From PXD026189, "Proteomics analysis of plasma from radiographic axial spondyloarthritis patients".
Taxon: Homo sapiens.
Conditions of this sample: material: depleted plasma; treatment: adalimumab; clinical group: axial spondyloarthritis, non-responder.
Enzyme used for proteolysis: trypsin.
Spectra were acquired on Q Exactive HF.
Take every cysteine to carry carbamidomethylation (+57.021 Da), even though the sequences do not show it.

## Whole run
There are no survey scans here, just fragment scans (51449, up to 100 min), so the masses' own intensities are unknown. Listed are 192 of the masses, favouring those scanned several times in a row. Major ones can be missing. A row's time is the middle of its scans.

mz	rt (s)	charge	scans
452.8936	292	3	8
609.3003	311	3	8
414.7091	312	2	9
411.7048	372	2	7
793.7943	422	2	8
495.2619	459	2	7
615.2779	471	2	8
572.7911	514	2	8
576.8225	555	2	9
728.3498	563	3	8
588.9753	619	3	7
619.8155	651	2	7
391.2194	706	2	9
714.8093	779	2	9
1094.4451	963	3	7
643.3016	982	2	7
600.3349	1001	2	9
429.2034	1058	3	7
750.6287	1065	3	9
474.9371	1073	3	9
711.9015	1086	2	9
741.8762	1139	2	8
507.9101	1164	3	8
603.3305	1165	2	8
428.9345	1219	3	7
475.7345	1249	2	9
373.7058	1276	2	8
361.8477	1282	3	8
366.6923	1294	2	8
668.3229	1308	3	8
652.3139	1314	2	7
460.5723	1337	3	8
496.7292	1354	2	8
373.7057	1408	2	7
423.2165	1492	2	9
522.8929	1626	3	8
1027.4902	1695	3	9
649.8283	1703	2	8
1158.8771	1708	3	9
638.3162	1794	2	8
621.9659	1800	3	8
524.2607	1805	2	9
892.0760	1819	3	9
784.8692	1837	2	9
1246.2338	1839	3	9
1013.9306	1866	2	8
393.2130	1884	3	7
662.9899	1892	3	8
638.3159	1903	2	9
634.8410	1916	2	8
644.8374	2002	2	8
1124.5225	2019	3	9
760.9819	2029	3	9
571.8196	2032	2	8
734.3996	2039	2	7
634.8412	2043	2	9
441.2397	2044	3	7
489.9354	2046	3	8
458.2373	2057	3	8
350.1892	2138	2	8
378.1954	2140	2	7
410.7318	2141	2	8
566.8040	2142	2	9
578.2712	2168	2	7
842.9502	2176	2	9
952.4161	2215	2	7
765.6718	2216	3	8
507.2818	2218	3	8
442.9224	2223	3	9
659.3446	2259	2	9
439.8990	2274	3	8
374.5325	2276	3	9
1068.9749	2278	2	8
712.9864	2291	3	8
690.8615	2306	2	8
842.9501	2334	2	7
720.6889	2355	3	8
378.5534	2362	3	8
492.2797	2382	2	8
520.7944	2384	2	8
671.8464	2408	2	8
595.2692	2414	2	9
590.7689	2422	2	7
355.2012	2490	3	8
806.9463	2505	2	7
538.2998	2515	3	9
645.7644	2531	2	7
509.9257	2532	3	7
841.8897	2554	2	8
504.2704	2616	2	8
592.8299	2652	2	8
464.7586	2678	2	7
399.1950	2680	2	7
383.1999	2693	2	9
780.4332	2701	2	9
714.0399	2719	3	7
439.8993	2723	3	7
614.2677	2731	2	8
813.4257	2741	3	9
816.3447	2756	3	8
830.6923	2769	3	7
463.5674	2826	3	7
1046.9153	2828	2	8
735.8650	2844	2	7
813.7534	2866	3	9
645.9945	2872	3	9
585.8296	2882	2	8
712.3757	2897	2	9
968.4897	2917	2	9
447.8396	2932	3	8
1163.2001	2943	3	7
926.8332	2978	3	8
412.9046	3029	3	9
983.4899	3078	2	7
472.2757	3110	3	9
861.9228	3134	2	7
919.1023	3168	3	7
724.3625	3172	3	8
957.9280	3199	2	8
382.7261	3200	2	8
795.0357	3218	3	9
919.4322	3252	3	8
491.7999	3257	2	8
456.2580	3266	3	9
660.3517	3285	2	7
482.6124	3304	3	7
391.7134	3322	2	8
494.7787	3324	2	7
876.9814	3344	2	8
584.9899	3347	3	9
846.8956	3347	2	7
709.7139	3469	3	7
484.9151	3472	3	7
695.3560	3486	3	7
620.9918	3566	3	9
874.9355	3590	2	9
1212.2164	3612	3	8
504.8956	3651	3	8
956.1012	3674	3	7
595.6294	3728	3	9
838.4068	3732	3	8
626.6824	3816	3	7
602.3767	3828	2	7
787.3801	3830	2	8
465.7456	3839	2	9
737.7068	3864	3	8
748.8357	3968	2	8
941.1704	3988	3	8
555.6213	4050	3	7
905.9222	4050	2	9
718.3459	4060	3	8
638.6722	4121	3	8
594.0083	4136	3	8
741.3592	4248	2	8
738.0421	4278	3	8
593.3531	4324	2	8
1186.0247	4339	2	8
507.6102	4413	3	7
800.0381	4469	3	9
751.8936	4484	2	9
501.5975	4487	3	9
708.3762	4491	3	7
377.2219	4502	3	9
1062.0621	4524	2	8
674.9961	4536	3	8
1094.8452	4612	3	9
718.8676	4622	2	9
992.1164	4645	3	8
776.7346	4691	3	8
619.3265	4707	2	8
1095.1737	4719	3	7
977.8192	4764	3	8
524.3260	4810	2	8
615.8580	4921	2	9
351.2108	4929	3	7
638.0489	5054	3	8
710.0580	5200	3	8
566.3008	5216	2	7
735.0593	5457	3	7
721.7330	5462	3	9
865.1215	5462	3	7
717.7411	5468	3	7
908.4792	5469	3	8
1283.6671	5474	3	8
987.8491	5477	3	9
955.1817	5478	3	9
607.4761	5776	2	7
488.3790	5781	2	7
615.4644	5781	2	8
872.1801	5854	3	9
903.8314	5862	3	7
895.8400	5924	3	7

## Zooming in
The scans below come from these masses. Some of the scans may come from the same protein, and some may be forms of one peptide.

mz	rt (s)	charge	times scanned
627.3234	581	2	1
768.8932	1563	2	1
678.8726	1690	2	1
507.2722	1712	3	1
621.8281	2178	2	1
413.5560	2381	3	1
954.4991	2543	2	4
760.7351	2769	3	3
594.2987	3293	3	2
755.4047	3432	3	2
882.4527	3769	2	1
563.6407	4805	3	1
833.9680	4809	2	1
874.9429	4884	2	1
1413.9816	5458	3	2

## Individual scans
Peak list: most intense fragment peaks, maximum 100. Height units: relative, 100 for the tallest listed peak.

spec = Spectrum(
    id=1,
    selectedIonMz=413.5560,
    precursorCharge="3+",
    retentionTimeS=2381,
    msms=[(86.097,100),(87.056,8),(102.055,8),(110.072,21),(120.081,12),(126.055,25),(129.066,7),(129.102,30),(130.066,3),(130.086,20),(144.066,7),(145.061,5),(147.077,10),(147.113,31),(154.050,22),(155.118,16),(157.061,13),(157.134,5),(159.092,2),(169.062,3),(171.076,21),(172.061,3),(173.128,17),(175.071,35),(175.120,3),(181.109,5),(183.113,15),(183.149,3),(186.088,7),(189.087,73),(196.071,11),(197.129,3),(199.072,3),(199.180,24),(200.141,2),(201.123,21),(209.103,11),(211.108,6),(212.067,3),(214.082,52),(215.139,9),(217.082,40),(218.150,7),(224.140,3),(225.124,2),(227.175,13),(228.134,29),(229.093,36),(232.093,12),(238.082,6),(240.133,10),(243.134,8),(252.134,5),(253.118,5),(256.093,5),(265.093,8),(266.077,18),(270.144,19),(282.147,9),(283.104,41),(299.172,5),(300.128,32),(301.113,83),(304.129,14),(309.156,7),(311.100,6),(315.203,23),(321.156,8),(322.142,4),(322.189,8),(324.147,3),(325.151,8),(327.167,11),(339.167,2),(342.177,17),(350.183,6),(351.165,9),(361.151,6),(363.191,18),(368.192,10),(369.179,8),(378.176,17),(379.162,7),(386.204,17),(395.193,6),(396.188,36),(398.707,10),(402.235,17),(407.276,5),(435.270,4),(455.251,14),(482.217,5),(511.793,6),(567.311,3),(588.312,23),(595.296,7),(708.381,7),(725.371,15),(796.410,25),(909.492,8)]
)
Best match: SEILAHWSPAK
Confidence: firm, 99%
From: Apolipoprotein B-100 (APOB, P04114)
Fragment ions: immonium L/I 86.097 | a_2 189.087 | b_2 217.082 | y_1 147.113 | y_1-H2O 129.102 | y_7 796.410 | y_3 315.203 | y_5 588.312 | immonium H 110.072 | y_2-NH3 201.123 | y_1-NH3 130.086 | y_6²⁺ 363.191 | y_4 402.235 | y_6 725.371 | y_8²⁺ 455.251 | y_7²⁺ 398.707 | int LAH 322.189 | immonium E 102.055 | y_8 909.492 | y_2 218.150 | y_9²⁺ 511.793 | int AHWS 482.217 | int ILAH 435.270 | y_10-H2O²⁺ 567.311 | b_2-H2O 199.072 | y_2-H2O 200.141 | immonium W 159.092

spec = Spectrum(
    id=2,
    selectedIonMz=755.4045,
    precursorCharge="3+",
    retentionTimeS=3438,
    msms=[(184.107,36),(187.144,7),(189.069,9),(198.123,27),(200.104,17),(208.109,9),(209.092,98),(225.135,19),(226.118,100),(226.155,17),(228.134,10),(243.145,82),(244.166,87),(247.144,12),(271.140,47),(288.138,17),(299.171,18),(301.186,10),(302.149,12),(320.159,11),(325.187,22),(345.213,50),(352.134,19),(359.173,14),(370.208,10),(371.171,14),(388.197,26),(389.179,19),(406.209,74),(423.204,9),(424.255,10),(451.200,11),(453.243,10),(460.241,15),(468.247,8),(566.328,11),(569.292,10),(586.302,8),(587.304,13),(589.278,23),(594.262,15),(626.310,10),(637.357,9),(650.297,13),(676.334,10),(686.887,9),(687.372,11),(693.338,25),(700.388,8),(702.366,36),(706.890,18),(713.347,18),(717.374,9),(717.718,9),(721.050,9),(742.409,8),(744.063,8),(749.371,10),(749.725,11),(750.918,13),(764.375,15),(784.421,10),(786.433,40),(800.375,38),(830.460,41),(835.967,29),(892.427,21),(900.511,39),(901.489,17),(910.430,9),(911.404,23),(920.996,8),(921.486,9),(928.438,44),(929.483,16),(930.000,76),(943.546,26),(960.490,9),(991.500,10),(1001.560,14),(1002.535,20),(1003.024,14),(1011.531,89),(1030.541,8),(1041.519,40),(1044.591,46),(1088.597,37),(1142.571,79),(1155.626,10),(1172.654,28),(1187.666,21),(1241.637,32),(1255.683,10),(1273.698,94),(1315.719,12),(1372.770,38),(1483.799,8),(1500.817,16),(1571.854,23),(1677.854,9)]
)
Best match: NKYGMVAQVTQTLKLEDTPK
Confidence: firm, 99%
From: Apolipoprotein B-100 (APOB, P04114)
Fragment ions: b_2-NH3 226.118 | y_11 1273.698 | y_18²⁺ 1011.531 | y_2 244.166 | b_2 243.145 | y_17²⁺ 930.000 | b_3 406.209 | y_3 345.213 | y_9 1044.591 | y_7 830.460 | y_14²⁺ 786.433 | y_12 1372.770 | y_6 702.366 | y_15²⁺ 835.967 | y_10 1172.654 | y_8 943.546 | b_3-H2O 388.197 | b_6 693.338 | y_14 1571.854 | y_5 589.278 | b_8 892.427 | y_18-H2O²⁺ 1002.535 | int YGM 352.134 | b_2-H2O 225.135 | b_3-NH3 389.179 | int VAQ 299.171 | y_2-H2O 226.155 | int GMV 288.138 | int AQ 200.104 | y_16²⁺ 901.489 | y_13 1500.817 | y_4 460.241 | b_7 764.375 | b_5 594.262 | y_18-NH3²⁺ 1003.024 | int GMVA 359.173 | y_13²⁺ 750.918 | parent-NH3³⁺ 749.725 | int YGMV 451.200 | y_10-NH3 1155.626 | b_9 991.500 | y_11-H2O 1255.683 | int QV 228.134 | y_11²⁺ 637.357 | b_17²⁺ 960.490 | y_17-NH3²⁺ 921.486 | y_12²⁺ 686.887 | int GM 189.069 | y_13-NH3²⁺ 742.409 | y_13-NH3 1483.799 | y_17-H2O²⁺ 920.996

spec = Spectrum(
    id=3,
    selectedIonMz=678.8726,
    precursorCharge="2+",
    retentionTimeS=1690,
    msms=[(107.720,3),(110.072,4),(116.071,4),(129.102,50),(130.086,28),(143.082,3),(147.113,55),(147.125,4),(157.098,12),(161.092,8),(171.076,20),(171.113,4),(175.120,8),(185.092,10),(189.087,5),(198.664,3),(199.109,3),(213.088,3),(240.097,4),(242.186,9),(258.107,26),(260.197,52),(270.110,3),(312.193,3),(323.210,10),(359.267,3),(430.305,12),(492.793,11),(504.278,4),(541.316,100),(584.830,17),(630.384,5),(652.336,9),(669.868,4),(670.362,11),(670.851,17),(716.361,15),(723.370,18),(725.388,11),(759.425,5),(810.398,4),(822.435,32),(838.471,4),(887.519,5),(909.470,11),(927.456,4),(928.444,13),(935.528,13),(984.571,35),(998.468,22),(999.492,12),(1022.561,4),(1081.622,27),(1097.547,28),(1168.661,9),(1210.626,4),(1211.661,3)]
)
Best match: STSPPKQ[Deamidated]AEAVLK
Confidence: firm, 99%
From: Apolipoprotein B-100 (APOB, P04114)
Fragment ions: y_10²⁺ 541.316 | y_1 147.113 | y_2 260.197 | y_1-H2O 129.102 | y_9 984.571 | b_11 1097.547 | y_1-NH3 130.086 | y_10 1081.622 | b_3-H2O 258.107 | b_10 998.468 | b_2-H2O 171.076 | y_11²⁺ 584.830 | y_4 430.305 | int SP-CO 157.098 | parent-NH3²⁺ 670.362 | y_9²⁺ 492.793 | int SP 185.092 | int PPK 323.210 | y_2-H2O 242.186 | y_11 1168.661 | a_2 161.092 | y_6 630.384 | b_2 189.087 | y_8 887.519 | y_7 759.425 | b_12 1210.626 | parent-H2O²⁺ 669.868 | int AV 171.113 | b_9 927.456 | y_3 359.267

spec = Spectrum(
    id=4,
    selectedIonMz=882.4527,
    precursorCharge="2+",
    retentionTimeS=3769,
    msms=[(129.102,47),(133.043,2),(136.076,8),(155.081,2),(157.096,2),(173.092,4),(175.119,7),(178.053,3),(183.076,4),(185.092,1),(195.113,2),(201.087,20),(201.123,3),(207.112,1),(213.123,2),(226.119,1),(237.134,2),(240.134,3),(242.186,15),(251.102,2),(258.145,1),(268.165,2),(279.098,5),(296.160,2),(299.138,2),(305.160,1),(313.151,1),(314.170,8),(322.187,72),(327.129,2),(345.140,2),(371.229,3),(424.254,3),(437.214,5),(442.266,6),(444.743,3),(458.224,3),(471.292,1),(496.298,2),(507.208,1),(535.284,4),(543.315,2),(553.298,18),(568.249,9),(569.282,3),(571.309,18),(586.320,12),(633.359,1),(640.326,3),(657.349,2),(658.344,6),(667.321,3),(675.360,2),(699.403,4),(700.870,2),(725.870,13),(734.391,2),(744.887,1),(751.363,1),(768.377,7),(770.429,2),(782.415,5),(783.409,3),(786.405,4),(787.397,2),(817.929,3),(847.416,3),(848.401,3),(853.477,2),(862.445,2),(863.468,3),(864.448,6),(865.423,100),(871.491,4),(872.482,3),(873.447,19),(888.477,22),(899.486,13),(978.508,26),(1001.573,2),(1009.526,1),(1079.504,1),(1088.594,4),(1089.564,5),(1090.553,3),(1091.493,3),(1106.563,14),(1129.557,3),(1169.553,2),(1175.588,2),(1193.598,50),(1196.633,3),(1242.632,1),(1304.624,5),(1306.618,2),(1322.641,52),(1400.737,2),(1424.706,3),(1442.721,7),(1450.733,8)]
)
Best match: EALKESQLPTVMDFR
Confidence: firm, 99%
From: Apolipoprotein B-100 (APOB, P04114)
Fragment ions: y_7 865.423 | y_2 322.187 | y_11 1322.641 | y_10 1193.598 | y_8 978.508 | b_2 201.087 | parent-H2O²⁺ 873.447 | b_5-H2O 553.298 | b_5 571.309 | int LK 242.186 | y_9 1106.563 | b_8 899.486 | y_12²⁺ 725.870 | y_4 568.249 | y_12 1450.733 | b_3 314.170 | y_6 768.377 | y_1 175.119 | b_13 1442.721 | b_6 658.344 | b_4 442.266 | y_13²⁺ 782.415 | y_11-H2O 1304.624 | y_3 437.214 | b_7 786.405 | a_2 173.092 | b_2-H2O 183.076 | a_8 871.491 | y_5 667.321 | y_7-NH3 848.401 | b_13-H2O 1424.706 | b_6-H2O 640.326 | y_14²⁺ 817.929 | int ESQL 458.224 | y_7-H2O 847.416 | int KE-H2O 240.134 | b_4-H2O 424.254 | int TV 201.123 | int LKE 371.229 | int ESQ 345.140 | b_3-H2O 296.160 | int ESQ-H2O 327.129 | a_5 543.315 | y_10-H2O 1175.588 | int KE 258.145 | y_2-NH3 305.160

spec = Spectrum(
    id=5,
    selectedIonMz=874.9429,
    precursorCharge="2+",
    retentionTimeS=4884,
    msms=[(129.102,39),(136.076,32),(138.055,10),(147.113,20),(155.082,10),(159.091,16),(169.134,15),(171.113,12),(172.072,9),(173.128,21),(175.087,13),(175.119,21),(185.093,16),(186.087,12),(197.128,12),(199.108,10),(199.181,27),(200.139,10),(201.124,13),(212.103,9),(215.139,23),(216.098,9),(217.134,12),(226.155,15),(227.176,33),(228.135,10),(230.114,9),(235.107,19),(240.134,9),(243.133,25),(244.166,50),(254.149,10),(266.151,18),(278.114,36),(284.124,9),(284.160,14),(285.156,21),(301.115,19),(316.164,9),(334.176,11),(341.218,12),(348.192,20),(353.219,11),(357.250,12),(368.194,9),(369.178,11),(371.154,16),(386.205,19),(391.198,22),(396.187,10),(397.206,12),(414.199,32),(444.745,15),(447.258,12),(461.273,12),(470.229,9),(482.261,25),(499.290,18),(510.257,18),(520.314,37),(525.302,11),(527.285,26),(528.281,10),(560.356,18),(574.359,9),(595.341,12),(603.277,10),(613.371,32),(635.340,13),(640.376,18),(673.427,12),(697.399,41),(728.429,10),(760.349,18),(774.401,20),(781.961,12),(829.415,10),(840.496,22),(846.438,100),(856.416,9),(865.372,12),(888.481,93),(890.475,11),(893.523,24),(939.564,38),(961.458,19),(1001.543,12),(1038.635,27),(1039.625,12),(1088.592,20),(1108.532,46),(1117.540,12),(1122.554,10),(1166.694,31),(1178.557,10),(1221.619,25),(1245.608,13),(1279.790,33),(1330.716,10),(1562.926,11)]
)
Best match: IEGNLIFDPNN[Deamidated]YLPK at M+1
Confidence: good, 90%
From: Apolipoprotein B-100 (APOB, P04114)
Fragment ions: y_7 846.438 | y_2 244.166 | y_9 1108.532 | y_1-H2O 129.102 | y_4 520.314 | immonium Y 136.076 | b_4 414.199 | b_5 527.285 | b_2 243.133 | y_10 1221.619 | a_2 215.139 | int GNL 285.156 | y_1 147.113 | int EGN 301.115 | y_8 961.458 | a_4 386.205 | b_5-NH3 510.257 | a_5 499.290 | y_2-H2O 226.155 | y_5 635.340 | y_3 357.250 | int NLI 341.218 | int PNN[Deamidated]YL 603.277 | b_4-H2O 396.187 | y_7-NH3 829.415

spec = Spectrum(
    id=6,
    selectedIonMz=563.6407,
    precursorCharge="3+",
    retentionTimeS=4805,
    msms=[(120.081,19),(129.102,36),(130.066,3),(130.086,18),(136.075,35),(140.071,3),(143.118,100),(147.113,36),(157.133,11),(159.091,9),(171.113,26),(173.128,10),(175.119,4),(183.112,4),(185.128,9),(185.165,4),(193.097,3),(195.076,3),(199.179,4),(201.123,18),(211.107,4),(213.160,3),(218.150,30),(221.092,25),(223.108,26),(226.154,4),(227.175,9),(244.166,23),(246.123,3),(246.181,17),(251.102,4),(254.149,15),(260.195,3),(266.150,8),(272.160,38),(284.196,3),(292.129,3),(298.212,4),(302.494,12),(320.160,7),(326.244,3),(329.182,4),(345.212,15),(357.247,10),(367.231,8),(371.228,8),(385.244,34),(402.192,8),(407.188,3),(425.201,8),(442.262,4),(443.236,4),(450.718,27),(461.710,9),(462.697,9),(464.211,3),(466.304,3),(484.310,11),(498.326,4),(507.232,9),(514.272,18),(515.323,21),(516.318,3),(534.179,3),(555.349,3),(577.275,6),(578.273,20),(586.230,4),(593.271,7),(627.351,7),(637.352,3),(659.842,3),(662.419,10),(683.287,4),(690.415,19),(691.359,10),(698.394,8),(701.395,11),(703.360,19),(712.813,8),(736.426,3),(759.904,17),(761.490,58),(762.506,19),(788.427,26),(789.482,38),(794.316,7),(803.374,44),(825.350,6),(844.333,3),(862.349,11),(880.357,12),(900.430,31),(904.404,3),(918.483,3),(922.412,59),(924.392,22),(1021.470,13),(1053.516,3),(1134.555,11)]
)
Best match: unknown

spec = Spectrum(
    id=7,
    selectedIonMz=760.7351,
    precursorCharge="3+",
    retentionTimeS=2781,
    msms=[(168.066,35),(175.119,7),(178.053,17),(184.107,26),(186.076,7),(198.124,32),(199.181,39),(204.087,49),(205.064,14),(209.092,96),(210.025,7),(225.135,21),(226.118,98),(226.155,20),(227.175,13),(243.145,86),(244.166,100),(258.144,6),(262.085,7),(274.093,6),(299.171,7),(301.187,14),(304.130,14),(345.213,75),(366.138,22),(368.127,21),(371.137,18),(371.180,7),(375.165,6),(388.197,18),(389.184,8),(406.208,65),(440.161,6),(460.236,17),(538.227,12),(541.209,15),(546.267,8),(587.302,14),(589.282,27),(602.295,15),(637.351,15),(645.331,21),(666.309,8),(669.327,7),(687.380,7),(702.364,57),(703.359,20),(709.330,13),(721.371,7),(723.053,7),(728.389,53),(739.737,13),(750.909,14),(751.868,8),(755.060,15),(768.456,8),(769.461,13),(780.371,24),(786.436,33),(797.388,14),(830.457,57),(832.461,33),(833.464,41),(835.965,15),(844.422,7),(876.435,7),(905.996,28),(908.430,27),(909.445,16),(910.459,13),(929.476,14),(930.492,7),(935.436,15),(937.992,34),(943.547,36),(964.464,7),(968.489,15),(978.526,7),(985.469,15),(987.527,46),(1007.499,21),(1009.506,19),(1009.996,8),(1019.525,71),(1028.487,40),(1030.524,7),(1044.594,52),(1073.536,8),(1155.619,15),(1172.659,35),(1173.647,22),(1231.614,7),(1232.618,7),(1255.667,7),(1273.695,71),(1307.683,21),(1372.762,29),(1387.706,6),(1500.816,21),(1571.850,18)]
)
Relative to scan 2, the neutral mass is about 15.99 Da heavier. Recurring here: scan 2's y_11, y_11²⁺, y_12, y_13, y_13²⁺, y_14, y_14²⁺ and y_15²⁺. Moved by the same mass, divided by the ion's charge: that scan's b_6 to 709.330, b_7 to 780.371, b_8 to 908.430, b_9 to 1007.499, b_17²⁺ to 968.489.
Best match: NKYGM[Oxidation]VAQVTQTLKLEDTPK
Confidence: firm, 99%
From: Apolipoprotein B-100 (APOB, P04114)
Fragment ions: y_2 244.166 | b_2-NH3 226.118 | b_2 243.145 | y_3 345.213 | y_18²⁺ 1019.525 | y_11 1273.695 | b_3 406.208 | y_6 702.364 | y_7 830.457 | y_9 1044.594 | y_18-CH4SO²⁺ 987.527 | y_8 943.547 | y_10 1172.659 | y_17²⁺ 937.992 | y_14²⁺ 786.436 | y_12 1372.762 | y_17-CH4SO²⁺ 905.996 | b_8 908.430 | y_5 589.282 | b_7 780.371 | b_9 1007.499 | b_6-CH4SO 645.331 | int YGM[Oxidation] 368.127 | b_2-H2O 225.135 | y_13 1500.816 | y_2-H2O 226.155 | b_3-H2O 388.197 | y_14 1571.850 | y_4 460.236 | y_11²⁺ 637.351 | parent-NH3³⁺ 755.060 | y_15²⁺ 835.965 | b_17²⁺ 968.489 | y_10-NH3 1155.619 | y_13²⁺ 750.909 | y_17-NH3²⁺ 929.476 | int GM[Oxidation] 205.064 | int GM[Oxidation]V 304.130 | b_6 709.330 | b_3-NH3 389.184 | b_18-H2O²⁺ 1009.996 | b_10-NH3²⁺ 546.267 | b_12²⁺ 669.327 | int VAQ 299.171 | y_11-H2O 1255.667 | int GM[Oxidation]VA 375.165

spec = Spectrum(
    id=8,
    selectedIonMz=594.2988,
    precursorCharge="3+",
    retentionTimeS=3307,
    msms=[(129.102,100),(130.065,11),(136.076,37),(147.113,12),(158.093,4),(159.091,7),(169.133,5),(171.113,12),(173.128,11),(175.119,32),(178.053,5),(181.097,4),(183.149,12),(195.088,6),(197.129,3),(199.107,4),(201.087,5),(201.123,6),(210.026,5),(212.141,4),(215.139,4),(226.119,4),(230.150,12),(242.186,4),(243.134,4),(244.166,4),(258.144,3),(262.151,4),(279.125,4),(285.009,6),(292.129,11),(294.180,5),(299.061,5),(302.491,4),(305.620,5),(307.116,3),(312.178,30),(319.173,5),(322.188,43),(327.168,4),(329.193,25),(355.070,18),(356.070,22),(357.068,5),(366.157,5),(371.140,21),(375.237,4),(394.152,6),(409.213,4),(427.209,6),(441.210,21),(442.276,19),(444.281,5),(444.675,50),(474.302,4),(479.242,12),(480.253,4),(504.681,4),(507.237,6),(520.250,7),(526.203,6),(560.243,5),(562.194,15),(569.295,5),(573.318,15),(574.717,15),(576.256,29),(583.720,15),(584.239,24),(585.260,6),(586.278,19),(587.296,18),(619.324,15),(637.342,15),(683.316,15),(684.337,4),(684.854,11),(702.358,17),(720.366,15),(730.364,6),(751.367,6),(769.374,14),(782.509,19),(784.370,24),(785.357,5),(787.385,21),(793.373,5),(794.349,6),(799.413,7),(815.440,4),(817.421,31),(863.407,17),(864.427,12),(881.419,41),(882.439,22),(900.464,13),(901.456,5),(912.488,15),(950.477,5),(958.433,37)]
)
Against scan 4, the neutral mass is about 16.98 Da heavier. Shared peaks include scan 4's b_2, y_1 and y_2.
Best match: EALKESQ[Deamidated]LPTVM[Oxidation]DFR
Confidence: good, 95%
From: Apolipoprotein B-100 (APOB, P04114)
Fragment ions: y_2 322.188 | y_7 881.419 | y_1 175.119 | y_14-H2O²⁺ 817.421 | y_4 584.239 | y_6 784.370 | b_8-H2O 882.439 | y_7²⁺ 441.210 | b_7 787.385 | y_7-H2O 863.407 | y_6-CH4SO 720.366 | y_5 683.316 | y_5-CH4SO 619.324 | b_7-H2O 769.374 | b_8 900.464 | y_4-CH4SO 520.250 | b_13²⁺ 730.364 | int PTVM[Oxidation]D 560.243 | b_2 201.087 | y_1-NH3 158.093 | y_7-CH4SO²⁺ 409.213

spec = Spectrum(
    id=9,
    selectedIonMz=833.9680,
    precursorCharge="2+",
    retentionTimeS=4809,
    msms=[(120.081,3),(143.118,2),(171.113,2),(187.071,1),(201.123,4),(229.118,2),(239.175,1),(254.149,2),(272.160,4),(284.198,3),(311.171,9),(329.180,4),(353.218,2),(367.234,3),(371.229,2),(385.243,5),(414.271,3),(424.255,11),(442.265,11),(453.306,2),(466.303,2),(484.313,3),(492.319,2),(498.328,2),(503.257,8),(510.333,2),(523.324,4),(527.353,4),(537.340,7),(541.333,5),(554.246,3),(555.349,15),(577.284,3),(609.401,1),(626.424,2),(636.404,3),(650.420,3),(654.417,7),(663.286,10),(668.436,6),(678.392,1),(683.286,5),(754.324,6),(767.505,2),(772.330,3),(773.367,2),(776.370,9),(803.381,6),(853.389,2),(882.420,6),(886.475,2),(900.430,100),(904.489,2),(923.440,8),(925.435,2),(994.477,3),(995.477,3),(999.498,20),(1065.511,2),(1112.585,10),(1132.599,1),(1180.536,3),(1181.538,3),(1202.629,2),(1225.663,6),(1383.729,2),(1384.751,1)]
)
Best match: GIISALLVPPETEEAK
Confidence: firm, 99%
From: Apolipoprotein B-100 (APOB, P04114)
Fragment ions: y_8 900.430 | y_9 999.498 | b_6 555.349 | b_5-H2O 424.255 | b_5 442.265 | y_10 1112.585 | b_6-H2O 537.340 | b_7 668.436 | y_7 803.381 | y_11 1225.663 | y_8-H2O 882.420 | int PPETEE 683.286 | int IISA 385.243 | y_3-H2O 329.180 | a_6 527.353 | int ISA 272.160 | y_2-NH3 201.123 | int PPETE 554.246 | b_3 284.198 | y_5 577.284 | b_7-H2O 650.420 | a_5 414.271 | a_2 143.118 | b_4 371.229 | int ISA-H2O 254.149 | b_8 767.505 | b_2 171.113 | b_4-H2O 353.218 | y_13 1383.729
Likely co-fragmented peptide: EVGTPHGIILDSVDAAFICPGSSR, 3+, precursor 833.42. Ions: b_2 229.118 | y_5 503.257 | y_6 663.286 | y_7 776.370 | b_9 904.489 | y_8 923.440 | y_9 994.477 | y_10 1065.511 | b_11 1132.599 | y_11 1180.536

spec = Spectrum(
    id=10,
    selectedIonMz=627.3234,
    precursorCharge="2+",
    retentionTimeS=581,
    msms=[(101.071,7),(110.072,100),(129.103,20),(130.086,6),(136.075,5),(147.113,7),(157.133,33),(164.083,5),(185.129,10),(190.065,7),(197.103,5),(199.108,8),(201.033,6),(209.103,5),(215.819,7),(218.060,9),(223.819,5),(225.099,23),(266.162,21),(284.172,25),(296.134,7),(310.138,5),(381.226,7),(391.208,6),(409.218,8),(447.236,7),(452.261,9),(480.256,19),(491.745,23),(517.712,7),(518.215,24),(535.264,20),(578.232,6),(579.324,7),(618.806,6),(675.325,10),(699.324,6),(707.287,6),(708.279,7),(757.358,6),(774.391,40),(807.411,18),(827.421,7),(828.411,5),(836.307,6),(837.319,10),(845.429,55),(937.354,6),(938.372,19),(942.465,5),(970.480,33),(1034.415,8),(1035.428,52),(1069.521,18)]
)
Best match: ALSHAVNNYHK
Confidence: firm, 99%
From: Apolipoprotein B-100 (APOB, P04114)
Fragment ions: immonium H 110.072 | y_7 845.429 | y_6 774.391 | b_9 970.480 | a_2 157.133 | y_2 284.172 | int SH 225.099 | y_8²⁺ 491.745 | y_2-H2O 266.162 | y_1-H2O 129.103 | y_9²⁺ 535.264 | b_5 480.256 | y_9 1069.521 | b_8 807.411 | b_2 185.129 | y_5 675.325 | a_5 452.261 | b_4 409.218 | b_6 579.324 | a_4 381.226 | int SHA 296.134 | y_3 447.236 | y_1 147.113 | y_1-NH3 130.086 | parent-NH3²⁺ 618.806 | b_4-H2O 391.208 | y_6-NH3 757.358 | y_7-NH3 828.411 | int SH-CO 197.103 | immonium Y 136.075 | int HA 209.103

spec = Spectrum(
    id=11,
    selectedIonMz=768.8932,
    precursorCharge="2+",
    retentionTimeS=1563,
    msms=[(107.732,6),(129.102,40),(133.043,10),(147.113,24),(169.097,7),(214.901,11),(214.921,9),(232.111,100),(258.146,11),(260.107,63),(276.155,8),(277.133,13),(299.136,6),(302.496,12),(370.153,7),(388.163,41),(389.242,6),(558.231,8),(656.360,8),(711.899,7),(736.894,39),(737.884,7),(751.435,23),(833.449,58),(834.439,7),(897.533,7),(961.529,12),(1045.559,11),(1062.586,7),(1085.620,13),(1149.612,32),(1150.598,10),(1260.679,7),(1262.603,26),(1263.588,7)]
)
Best match: CVQSTKPSLM[Oxidation]IQ[Deamidated]K
Confidence: good, 95%
From: Apolipoprotein B-100 (APOB, P04114)
Fragment ions: a_2 232.111 | b_2 260.107 | y_7 833.449 | b_3 388.163 | y_1-H2O 129.102 | parent-CH4SO²⁺ 736.894 | y_10 1149.612 | y_1 147.113 | y_10-CH4SO 1085.620 | y_8 961.529 | y_9-NH3 1045.559 | y_2-H2O 258.146 | a_1 133.043 | b_5-H2O 558.231 | y_2 276.155 | b_3-H2O 370.153 | y_9 1062.586 | y_3 389.242

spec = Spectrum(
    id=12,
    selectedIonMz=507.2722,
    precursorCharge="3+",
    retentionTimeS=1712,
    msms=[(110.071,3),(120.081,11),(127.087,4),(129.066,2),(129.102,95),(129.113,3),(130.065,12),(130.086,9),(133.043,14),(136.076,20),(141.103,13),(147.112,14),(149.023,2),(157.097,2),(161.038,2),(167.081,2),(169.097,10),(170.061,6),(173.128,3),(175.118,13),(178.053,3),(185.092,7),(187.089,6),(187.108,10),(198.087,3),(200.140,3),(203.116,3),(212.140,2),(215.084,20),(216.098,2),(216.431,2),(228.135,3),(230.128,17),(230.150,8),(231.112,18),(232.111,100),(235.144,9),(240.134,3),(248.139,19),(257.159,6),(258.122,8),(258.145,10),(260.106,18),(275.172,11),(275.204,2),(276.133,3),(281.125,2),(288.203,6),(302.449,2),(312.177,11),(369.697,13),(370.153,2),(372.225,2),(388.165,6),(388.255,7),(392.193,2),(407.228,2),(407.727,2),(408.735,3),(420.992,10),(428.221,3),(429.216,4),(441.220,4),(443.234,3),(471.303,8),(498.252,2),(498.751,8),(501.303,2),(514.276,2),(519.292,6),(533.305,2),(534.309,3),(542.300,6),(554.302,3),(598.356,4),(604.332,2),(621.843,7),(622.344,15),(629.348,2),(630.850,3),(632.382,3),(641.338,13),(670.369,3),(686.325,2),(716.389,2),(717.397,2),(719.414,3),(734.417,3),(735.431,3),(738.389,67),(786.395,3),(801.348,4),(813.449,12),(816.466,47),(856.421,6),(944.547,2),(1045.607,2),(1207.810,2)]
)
Against scan 11, this peptide measures about 16.98 Da lighter. Recurring here: scan 11's b_2, b_3 and y_1. Moved by the same mass: that scan's y_7 to 816.466, y_8 to 944.547, y_9 to 1045.607.
Best match: CVQSTKPSLMIQK
Confidence: firm, 99%
From: Apolipoprotein B-100 (APOB, P04114)
Fragment ions: a_2 232.111 | y_1-H2O 129.102 | y_7 816.466 | b_2 260.106 | y_11-NH3²⁺ 622.344 | y_1 147.112 | a_1 133.043 | y_2 275.172 | y_2-NH3 258.145 | y_1-NH3 130.086 | y_3 388.255 | y_11-H2O²⁺ 621.843 | b_3 388.165 | y_4 519.292 | y_2-H2O 257.159 | int PSLMI 542.300 | int PSLM 429.216 | y_11²⁺ 630.850 | y_7²⁺ 408.735 | y_6 719.414 | y_5 632.382 | b_7-H2O²⁺ 392.193 | y_9 1045.607 | b_3-H2O 370.153 | b_6-H2O 686.325 | y_8 944.547

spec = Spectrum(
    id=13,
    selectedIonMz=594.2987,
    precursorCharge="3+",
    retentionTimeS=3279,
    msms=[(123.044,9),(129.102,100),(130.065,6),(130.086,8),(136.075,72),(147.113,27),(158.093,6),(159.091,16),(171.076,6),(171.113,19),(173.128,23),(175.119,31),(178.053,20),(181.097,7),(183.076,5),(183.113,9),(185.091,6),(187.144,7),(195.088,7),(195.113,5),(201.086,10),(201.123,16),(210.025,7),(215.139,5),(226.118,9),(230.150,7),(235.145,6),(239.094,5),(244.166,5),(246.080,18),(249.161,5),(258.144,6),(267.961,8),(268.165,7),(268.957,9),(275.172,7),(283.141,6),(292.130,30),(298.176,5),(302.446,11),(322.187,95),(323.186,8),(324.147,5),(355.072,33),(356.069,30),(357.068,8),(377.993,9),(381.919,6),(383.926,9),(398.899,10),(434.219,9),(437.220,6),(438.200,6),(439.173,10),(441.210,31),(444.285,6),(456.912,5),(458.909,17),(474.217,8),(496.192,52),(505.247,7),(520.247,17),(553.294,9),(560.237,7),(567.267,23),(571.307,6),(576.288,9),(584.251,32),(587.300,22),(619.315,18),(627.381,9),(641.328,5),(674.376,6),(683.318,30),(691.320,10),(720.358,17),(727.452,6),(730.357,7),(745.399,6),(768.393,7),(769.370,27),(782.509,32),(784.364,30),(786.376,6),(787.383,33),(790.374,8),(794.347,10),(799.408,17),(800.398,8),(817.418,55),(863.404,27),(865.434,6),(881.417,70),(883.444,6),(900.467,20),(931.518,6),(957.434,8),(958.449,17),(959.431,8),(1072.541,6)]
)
Same precursor as scan 8 and at about the same time. Recurring here: that scan's b_13²⁺, y_1, y_2, y_4, y_5, y_6, y_7 and y_7²⁺.
Best match: EALKESQ[Deamidated]LPTVM[Oxidation]DFR
Confidence: good, 95%
From: Apolipoprotein B-100 (APOB, P04114)
Fragment ions: y_2 322.187 | y_7 881.417 | y_14-H2O²⁺ 817.418 | b_7 787.383 | y_4 584.251 | y_1 175.119 | y_7²⁺ 441.210 | y_5 683.318 | y_6 784.364 | b_7-H2O 769.370 | y_7-H2O 863.404 | b_8 900.467 | y_5-CH4SO 619.315 | b_2 201.086 | b_5-H2O 553.294 | int KESQ[Deamidated] 474.217 | int PTVM[Oxidation]D 560.237 | b_13²⁺ 730.357 | b_5 571.307 | y_3 437.220 | b_8-NH3 883.444 | y_1-NH3 158.093 | int PTV 298.176 | b_2-H2O 183.076

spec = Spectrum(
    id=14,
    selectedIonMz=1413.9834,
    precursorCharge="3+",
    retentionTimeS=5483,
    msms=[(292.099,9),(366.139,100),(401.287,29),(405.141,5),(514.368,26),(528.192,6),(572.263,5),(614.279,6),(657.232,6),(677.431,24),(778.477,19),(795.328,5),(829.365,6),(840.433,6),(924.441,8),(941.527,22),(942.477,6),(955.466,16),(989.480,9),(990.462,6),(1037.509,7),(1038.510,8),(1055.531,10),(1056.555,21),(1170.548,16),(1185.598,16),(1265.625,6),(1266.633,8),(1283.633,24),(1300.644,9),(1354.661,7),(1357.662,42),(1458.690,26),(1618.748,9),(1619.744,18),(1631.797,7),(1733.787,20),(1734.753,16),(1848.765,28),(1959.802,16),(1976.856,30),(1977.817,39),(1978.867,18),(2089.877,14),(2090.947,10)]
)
Best match: TNPTGTQELLDIANYLM[Oxidation]EQIQ[Deamidated]DDCTGDEDYTYLILR at M+1
Confidence: fair, 65%
Not ruled out: TNPTGTQELLDIANYLM[Oxidation]EQ[Deamidated]IQDDCTGDEDYTYLILR at M+1 [speculative, 25%]
From: Apolipoprotein B-100 (APOB, P04114)
Fragment ions, assuming the first: y_11 1357.662 | y_16 1977.817 | y_3 401.287 | y_15 1848.765 | y_4 514.368 | y_12 1458.690 | y_5 677.431 | b_12 1283.633 | y_7 941.527 | y_8 1056.555 | y_14 1733.787 | y_6 778.477 | y_13 isotope 1619.744 | y_9 1185.598 | b_11 1170.548 | y_16-H2O 1959.802 | b_10 1055.531 | y_17 2090.947 | y_13 1618.748 | y_10 1300.644 | b_9-H2O 924.441 | b_10-NH3 1038.510 | b_12-NH3 1266.633 | b_13 1354.661 | b_15 1631.797 | b_10-H2O 1037.509 | b_12-H2O 1265.625 | b_8 829.365 | b_6 572.263 | int M[Oxidation]EQ 405.141

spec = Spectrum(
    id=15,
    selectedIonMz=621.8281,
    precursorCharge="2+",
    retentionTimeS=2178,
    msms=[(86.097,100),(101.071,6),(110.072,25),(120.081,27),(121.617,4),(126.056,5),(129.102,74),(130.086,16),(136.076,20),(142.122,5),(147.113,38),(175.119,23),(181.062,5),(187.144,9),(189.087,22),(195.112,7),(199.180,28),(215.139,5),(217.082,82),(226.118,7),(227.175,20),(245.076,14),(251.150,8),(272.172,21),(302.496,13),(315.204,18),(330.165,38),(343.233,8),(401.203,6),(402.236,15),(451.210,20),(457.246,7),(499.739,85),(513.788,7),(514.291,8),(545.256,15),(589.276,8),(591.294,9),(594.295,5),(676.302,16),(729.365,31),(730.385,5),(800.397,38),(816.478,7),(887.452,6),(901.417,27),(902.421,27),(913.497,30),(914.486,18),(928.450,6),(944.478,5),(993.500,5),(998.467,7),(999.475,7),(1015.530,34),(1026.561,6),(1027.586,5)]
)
Relative to scan 1, this peptide measures about 4.00 Da heavier. Shared peaks include that scan's b_2, y_1, y_3 and y_4. Shifted by that mass, divided by the ion's charge: scan 1's y_6 to 729.365, y_7 to 800.397, y_8 to 913.497, y_8²⁺ to 457.246, y_9²⁺ to 513.788.
Best match: SEILAHW[Trp->Kynurenin]SPAK
Confidence: good, 90%
From: Apolipoprotein B-100 (APOB, P04114)
Fragment ions: immonium L/I 86.097 | b_2 217.082 | y_1-H2O 129.102 | y_7 800.397 | b_3 330.165 | y_1 147.113 | y_6 729.365 | y_8 913.497 | int IL-CO 199.180 | immonium H 110.072 | a_2 189.087 | int IL 227.175 | y_3 315.204 | y_1-NH3 130.086 | y_4 402.236 | b_5 514.291 | y_9²⁺ 513.788 | y_8²⁺ 457.246 | b_8 928.450 | y_9 1026.561

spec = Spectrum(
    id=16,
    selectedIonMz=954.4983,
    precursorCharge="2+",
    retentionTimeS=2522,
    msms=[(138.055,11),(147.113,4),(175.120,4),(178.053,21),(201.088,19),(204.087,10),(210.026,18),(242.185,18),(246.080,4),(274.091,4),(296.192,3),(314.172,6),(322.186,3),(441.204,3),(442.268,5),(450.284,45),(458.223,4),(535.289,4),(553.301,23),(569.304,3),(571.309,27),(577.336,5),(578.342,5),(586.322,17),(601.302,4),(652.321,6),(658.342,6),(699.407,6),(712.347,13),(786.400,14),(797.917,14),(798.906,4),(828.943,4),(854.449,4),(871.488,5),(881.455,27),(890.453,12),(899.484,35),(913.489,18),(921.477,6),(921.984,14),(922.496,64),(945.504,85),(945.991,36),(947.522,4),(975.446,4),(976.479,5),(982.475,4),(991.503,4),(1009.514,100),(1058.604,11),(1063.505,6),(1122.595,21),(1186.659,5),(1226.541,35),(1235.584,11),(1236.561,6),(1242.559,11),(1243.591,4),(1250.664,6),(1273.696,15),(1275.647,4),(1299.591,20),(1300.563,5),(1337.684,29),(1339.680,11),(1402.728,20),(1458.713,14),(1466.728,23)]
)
Compared with scan 4, this peptide measures about 144.09 Da heavier. Recurring here: that scan's b_2, b_3, b_4, b_5, b_6, b_7 and b_8. Moved by the same mass: scan 4's y_4 to 712.347 (y_5 here), y_7 to 1009.514 (y_8 here), y_8 to 1122.595 (y_9 here), y_9 to 1250.664 (y_10 here), y_10 to 1337.684 (y_11 here).
Best match: EALKESQLPTVM[Oxidation]DFRK
Confidence: firm, 98%
From: Apolipoprotein B-100 (APOB, P04114)
Fragment ions: y_8 1009.514 | parent-H2O²⁺ 945.504 | parent-CH4SO²⁺ 922.496 | y_3 450.284 | parent-NH3²⁺ 945.991 | b_8 899.484 | y_11 1337.684 | b_15²⁺ 881.455 | b_5 571.309 | b_5-H2O 553.301 | y_12 1466.728 | y_9 1122.595 | y_12-CH4SO 1402.728 | b_2 201.088 | int LK 242.185 | y_11-CH4SO 1273.696 | y_13²⁺ 797.917 | b_13 1458.713 | b_7 786.400 | y_5 712.347 | y_9-CH4SO 1058.604 | b_6 658.342 | y_10 1250.664 | b_3 314.172 | b_4 442.268 | a_8 871.488 | y_10-CH4SO 1186.659 | y_8-H2O 991.503 | y_14²⁺ 854.449 | int ESQL 458.223 | y_1 147.113

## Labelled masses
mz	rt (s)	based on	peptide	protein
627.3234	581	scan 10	ALSHAVNNYHK	APOB
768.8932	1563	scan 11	CVQSTKPSLM[Oxidation]IQ[Deamidated]K	APOB
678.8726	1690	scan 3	STSPPKQ[Deamidated]AEAVLK	APOB
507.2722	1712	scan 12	CVQSTKPSLMIQK	APOB
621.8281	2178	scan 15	SEILAHW[Trp->Kynurenin]SPAK	APOB
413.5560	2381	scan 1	SEILAHWSPAK	APOB
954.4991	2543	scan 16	EALKESQLPTVM[Oxidation]DFRK	APOB
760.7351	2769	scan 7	NKYGM[Oxidation]VAQVTQTLKLEDTPK	APOB
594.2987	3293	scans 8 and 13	EALKESQ[Deamidated]LPTVM[Oxidation]DFR	APOB
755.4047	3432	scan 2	NKYGMVAQVTQTLKLEDTPK	APOB
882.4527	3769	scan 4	EALKESQLPTVMDFR	APOB
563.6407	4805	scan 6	unassigned	-
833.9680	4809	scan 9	GIISALLVPPETEEAK	APOB
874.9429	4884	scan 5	IEGNLIFDPNN[Deamidated]YLPK at M+1	APOB
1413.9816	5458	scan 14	TNPTGTQELLDIANYLM[Oxidation]EQIQ[Deamidated]DDCTGDEDYTYLILR at M+1 (uncertain)	APOB

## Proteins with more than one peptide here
- Scans 1, 2, 3, 4, 5, 7, 8, 9, 10, 11, 12, 13, 14, 15 and 16: 10 peptides of Apolipoprotein B-100 (APOB, P04114). These scans cover residues 159-174, 274-293, 315-327, 444-490, 513-525, 617-632, 655-669 and 1135-1145 of its 4563 residues.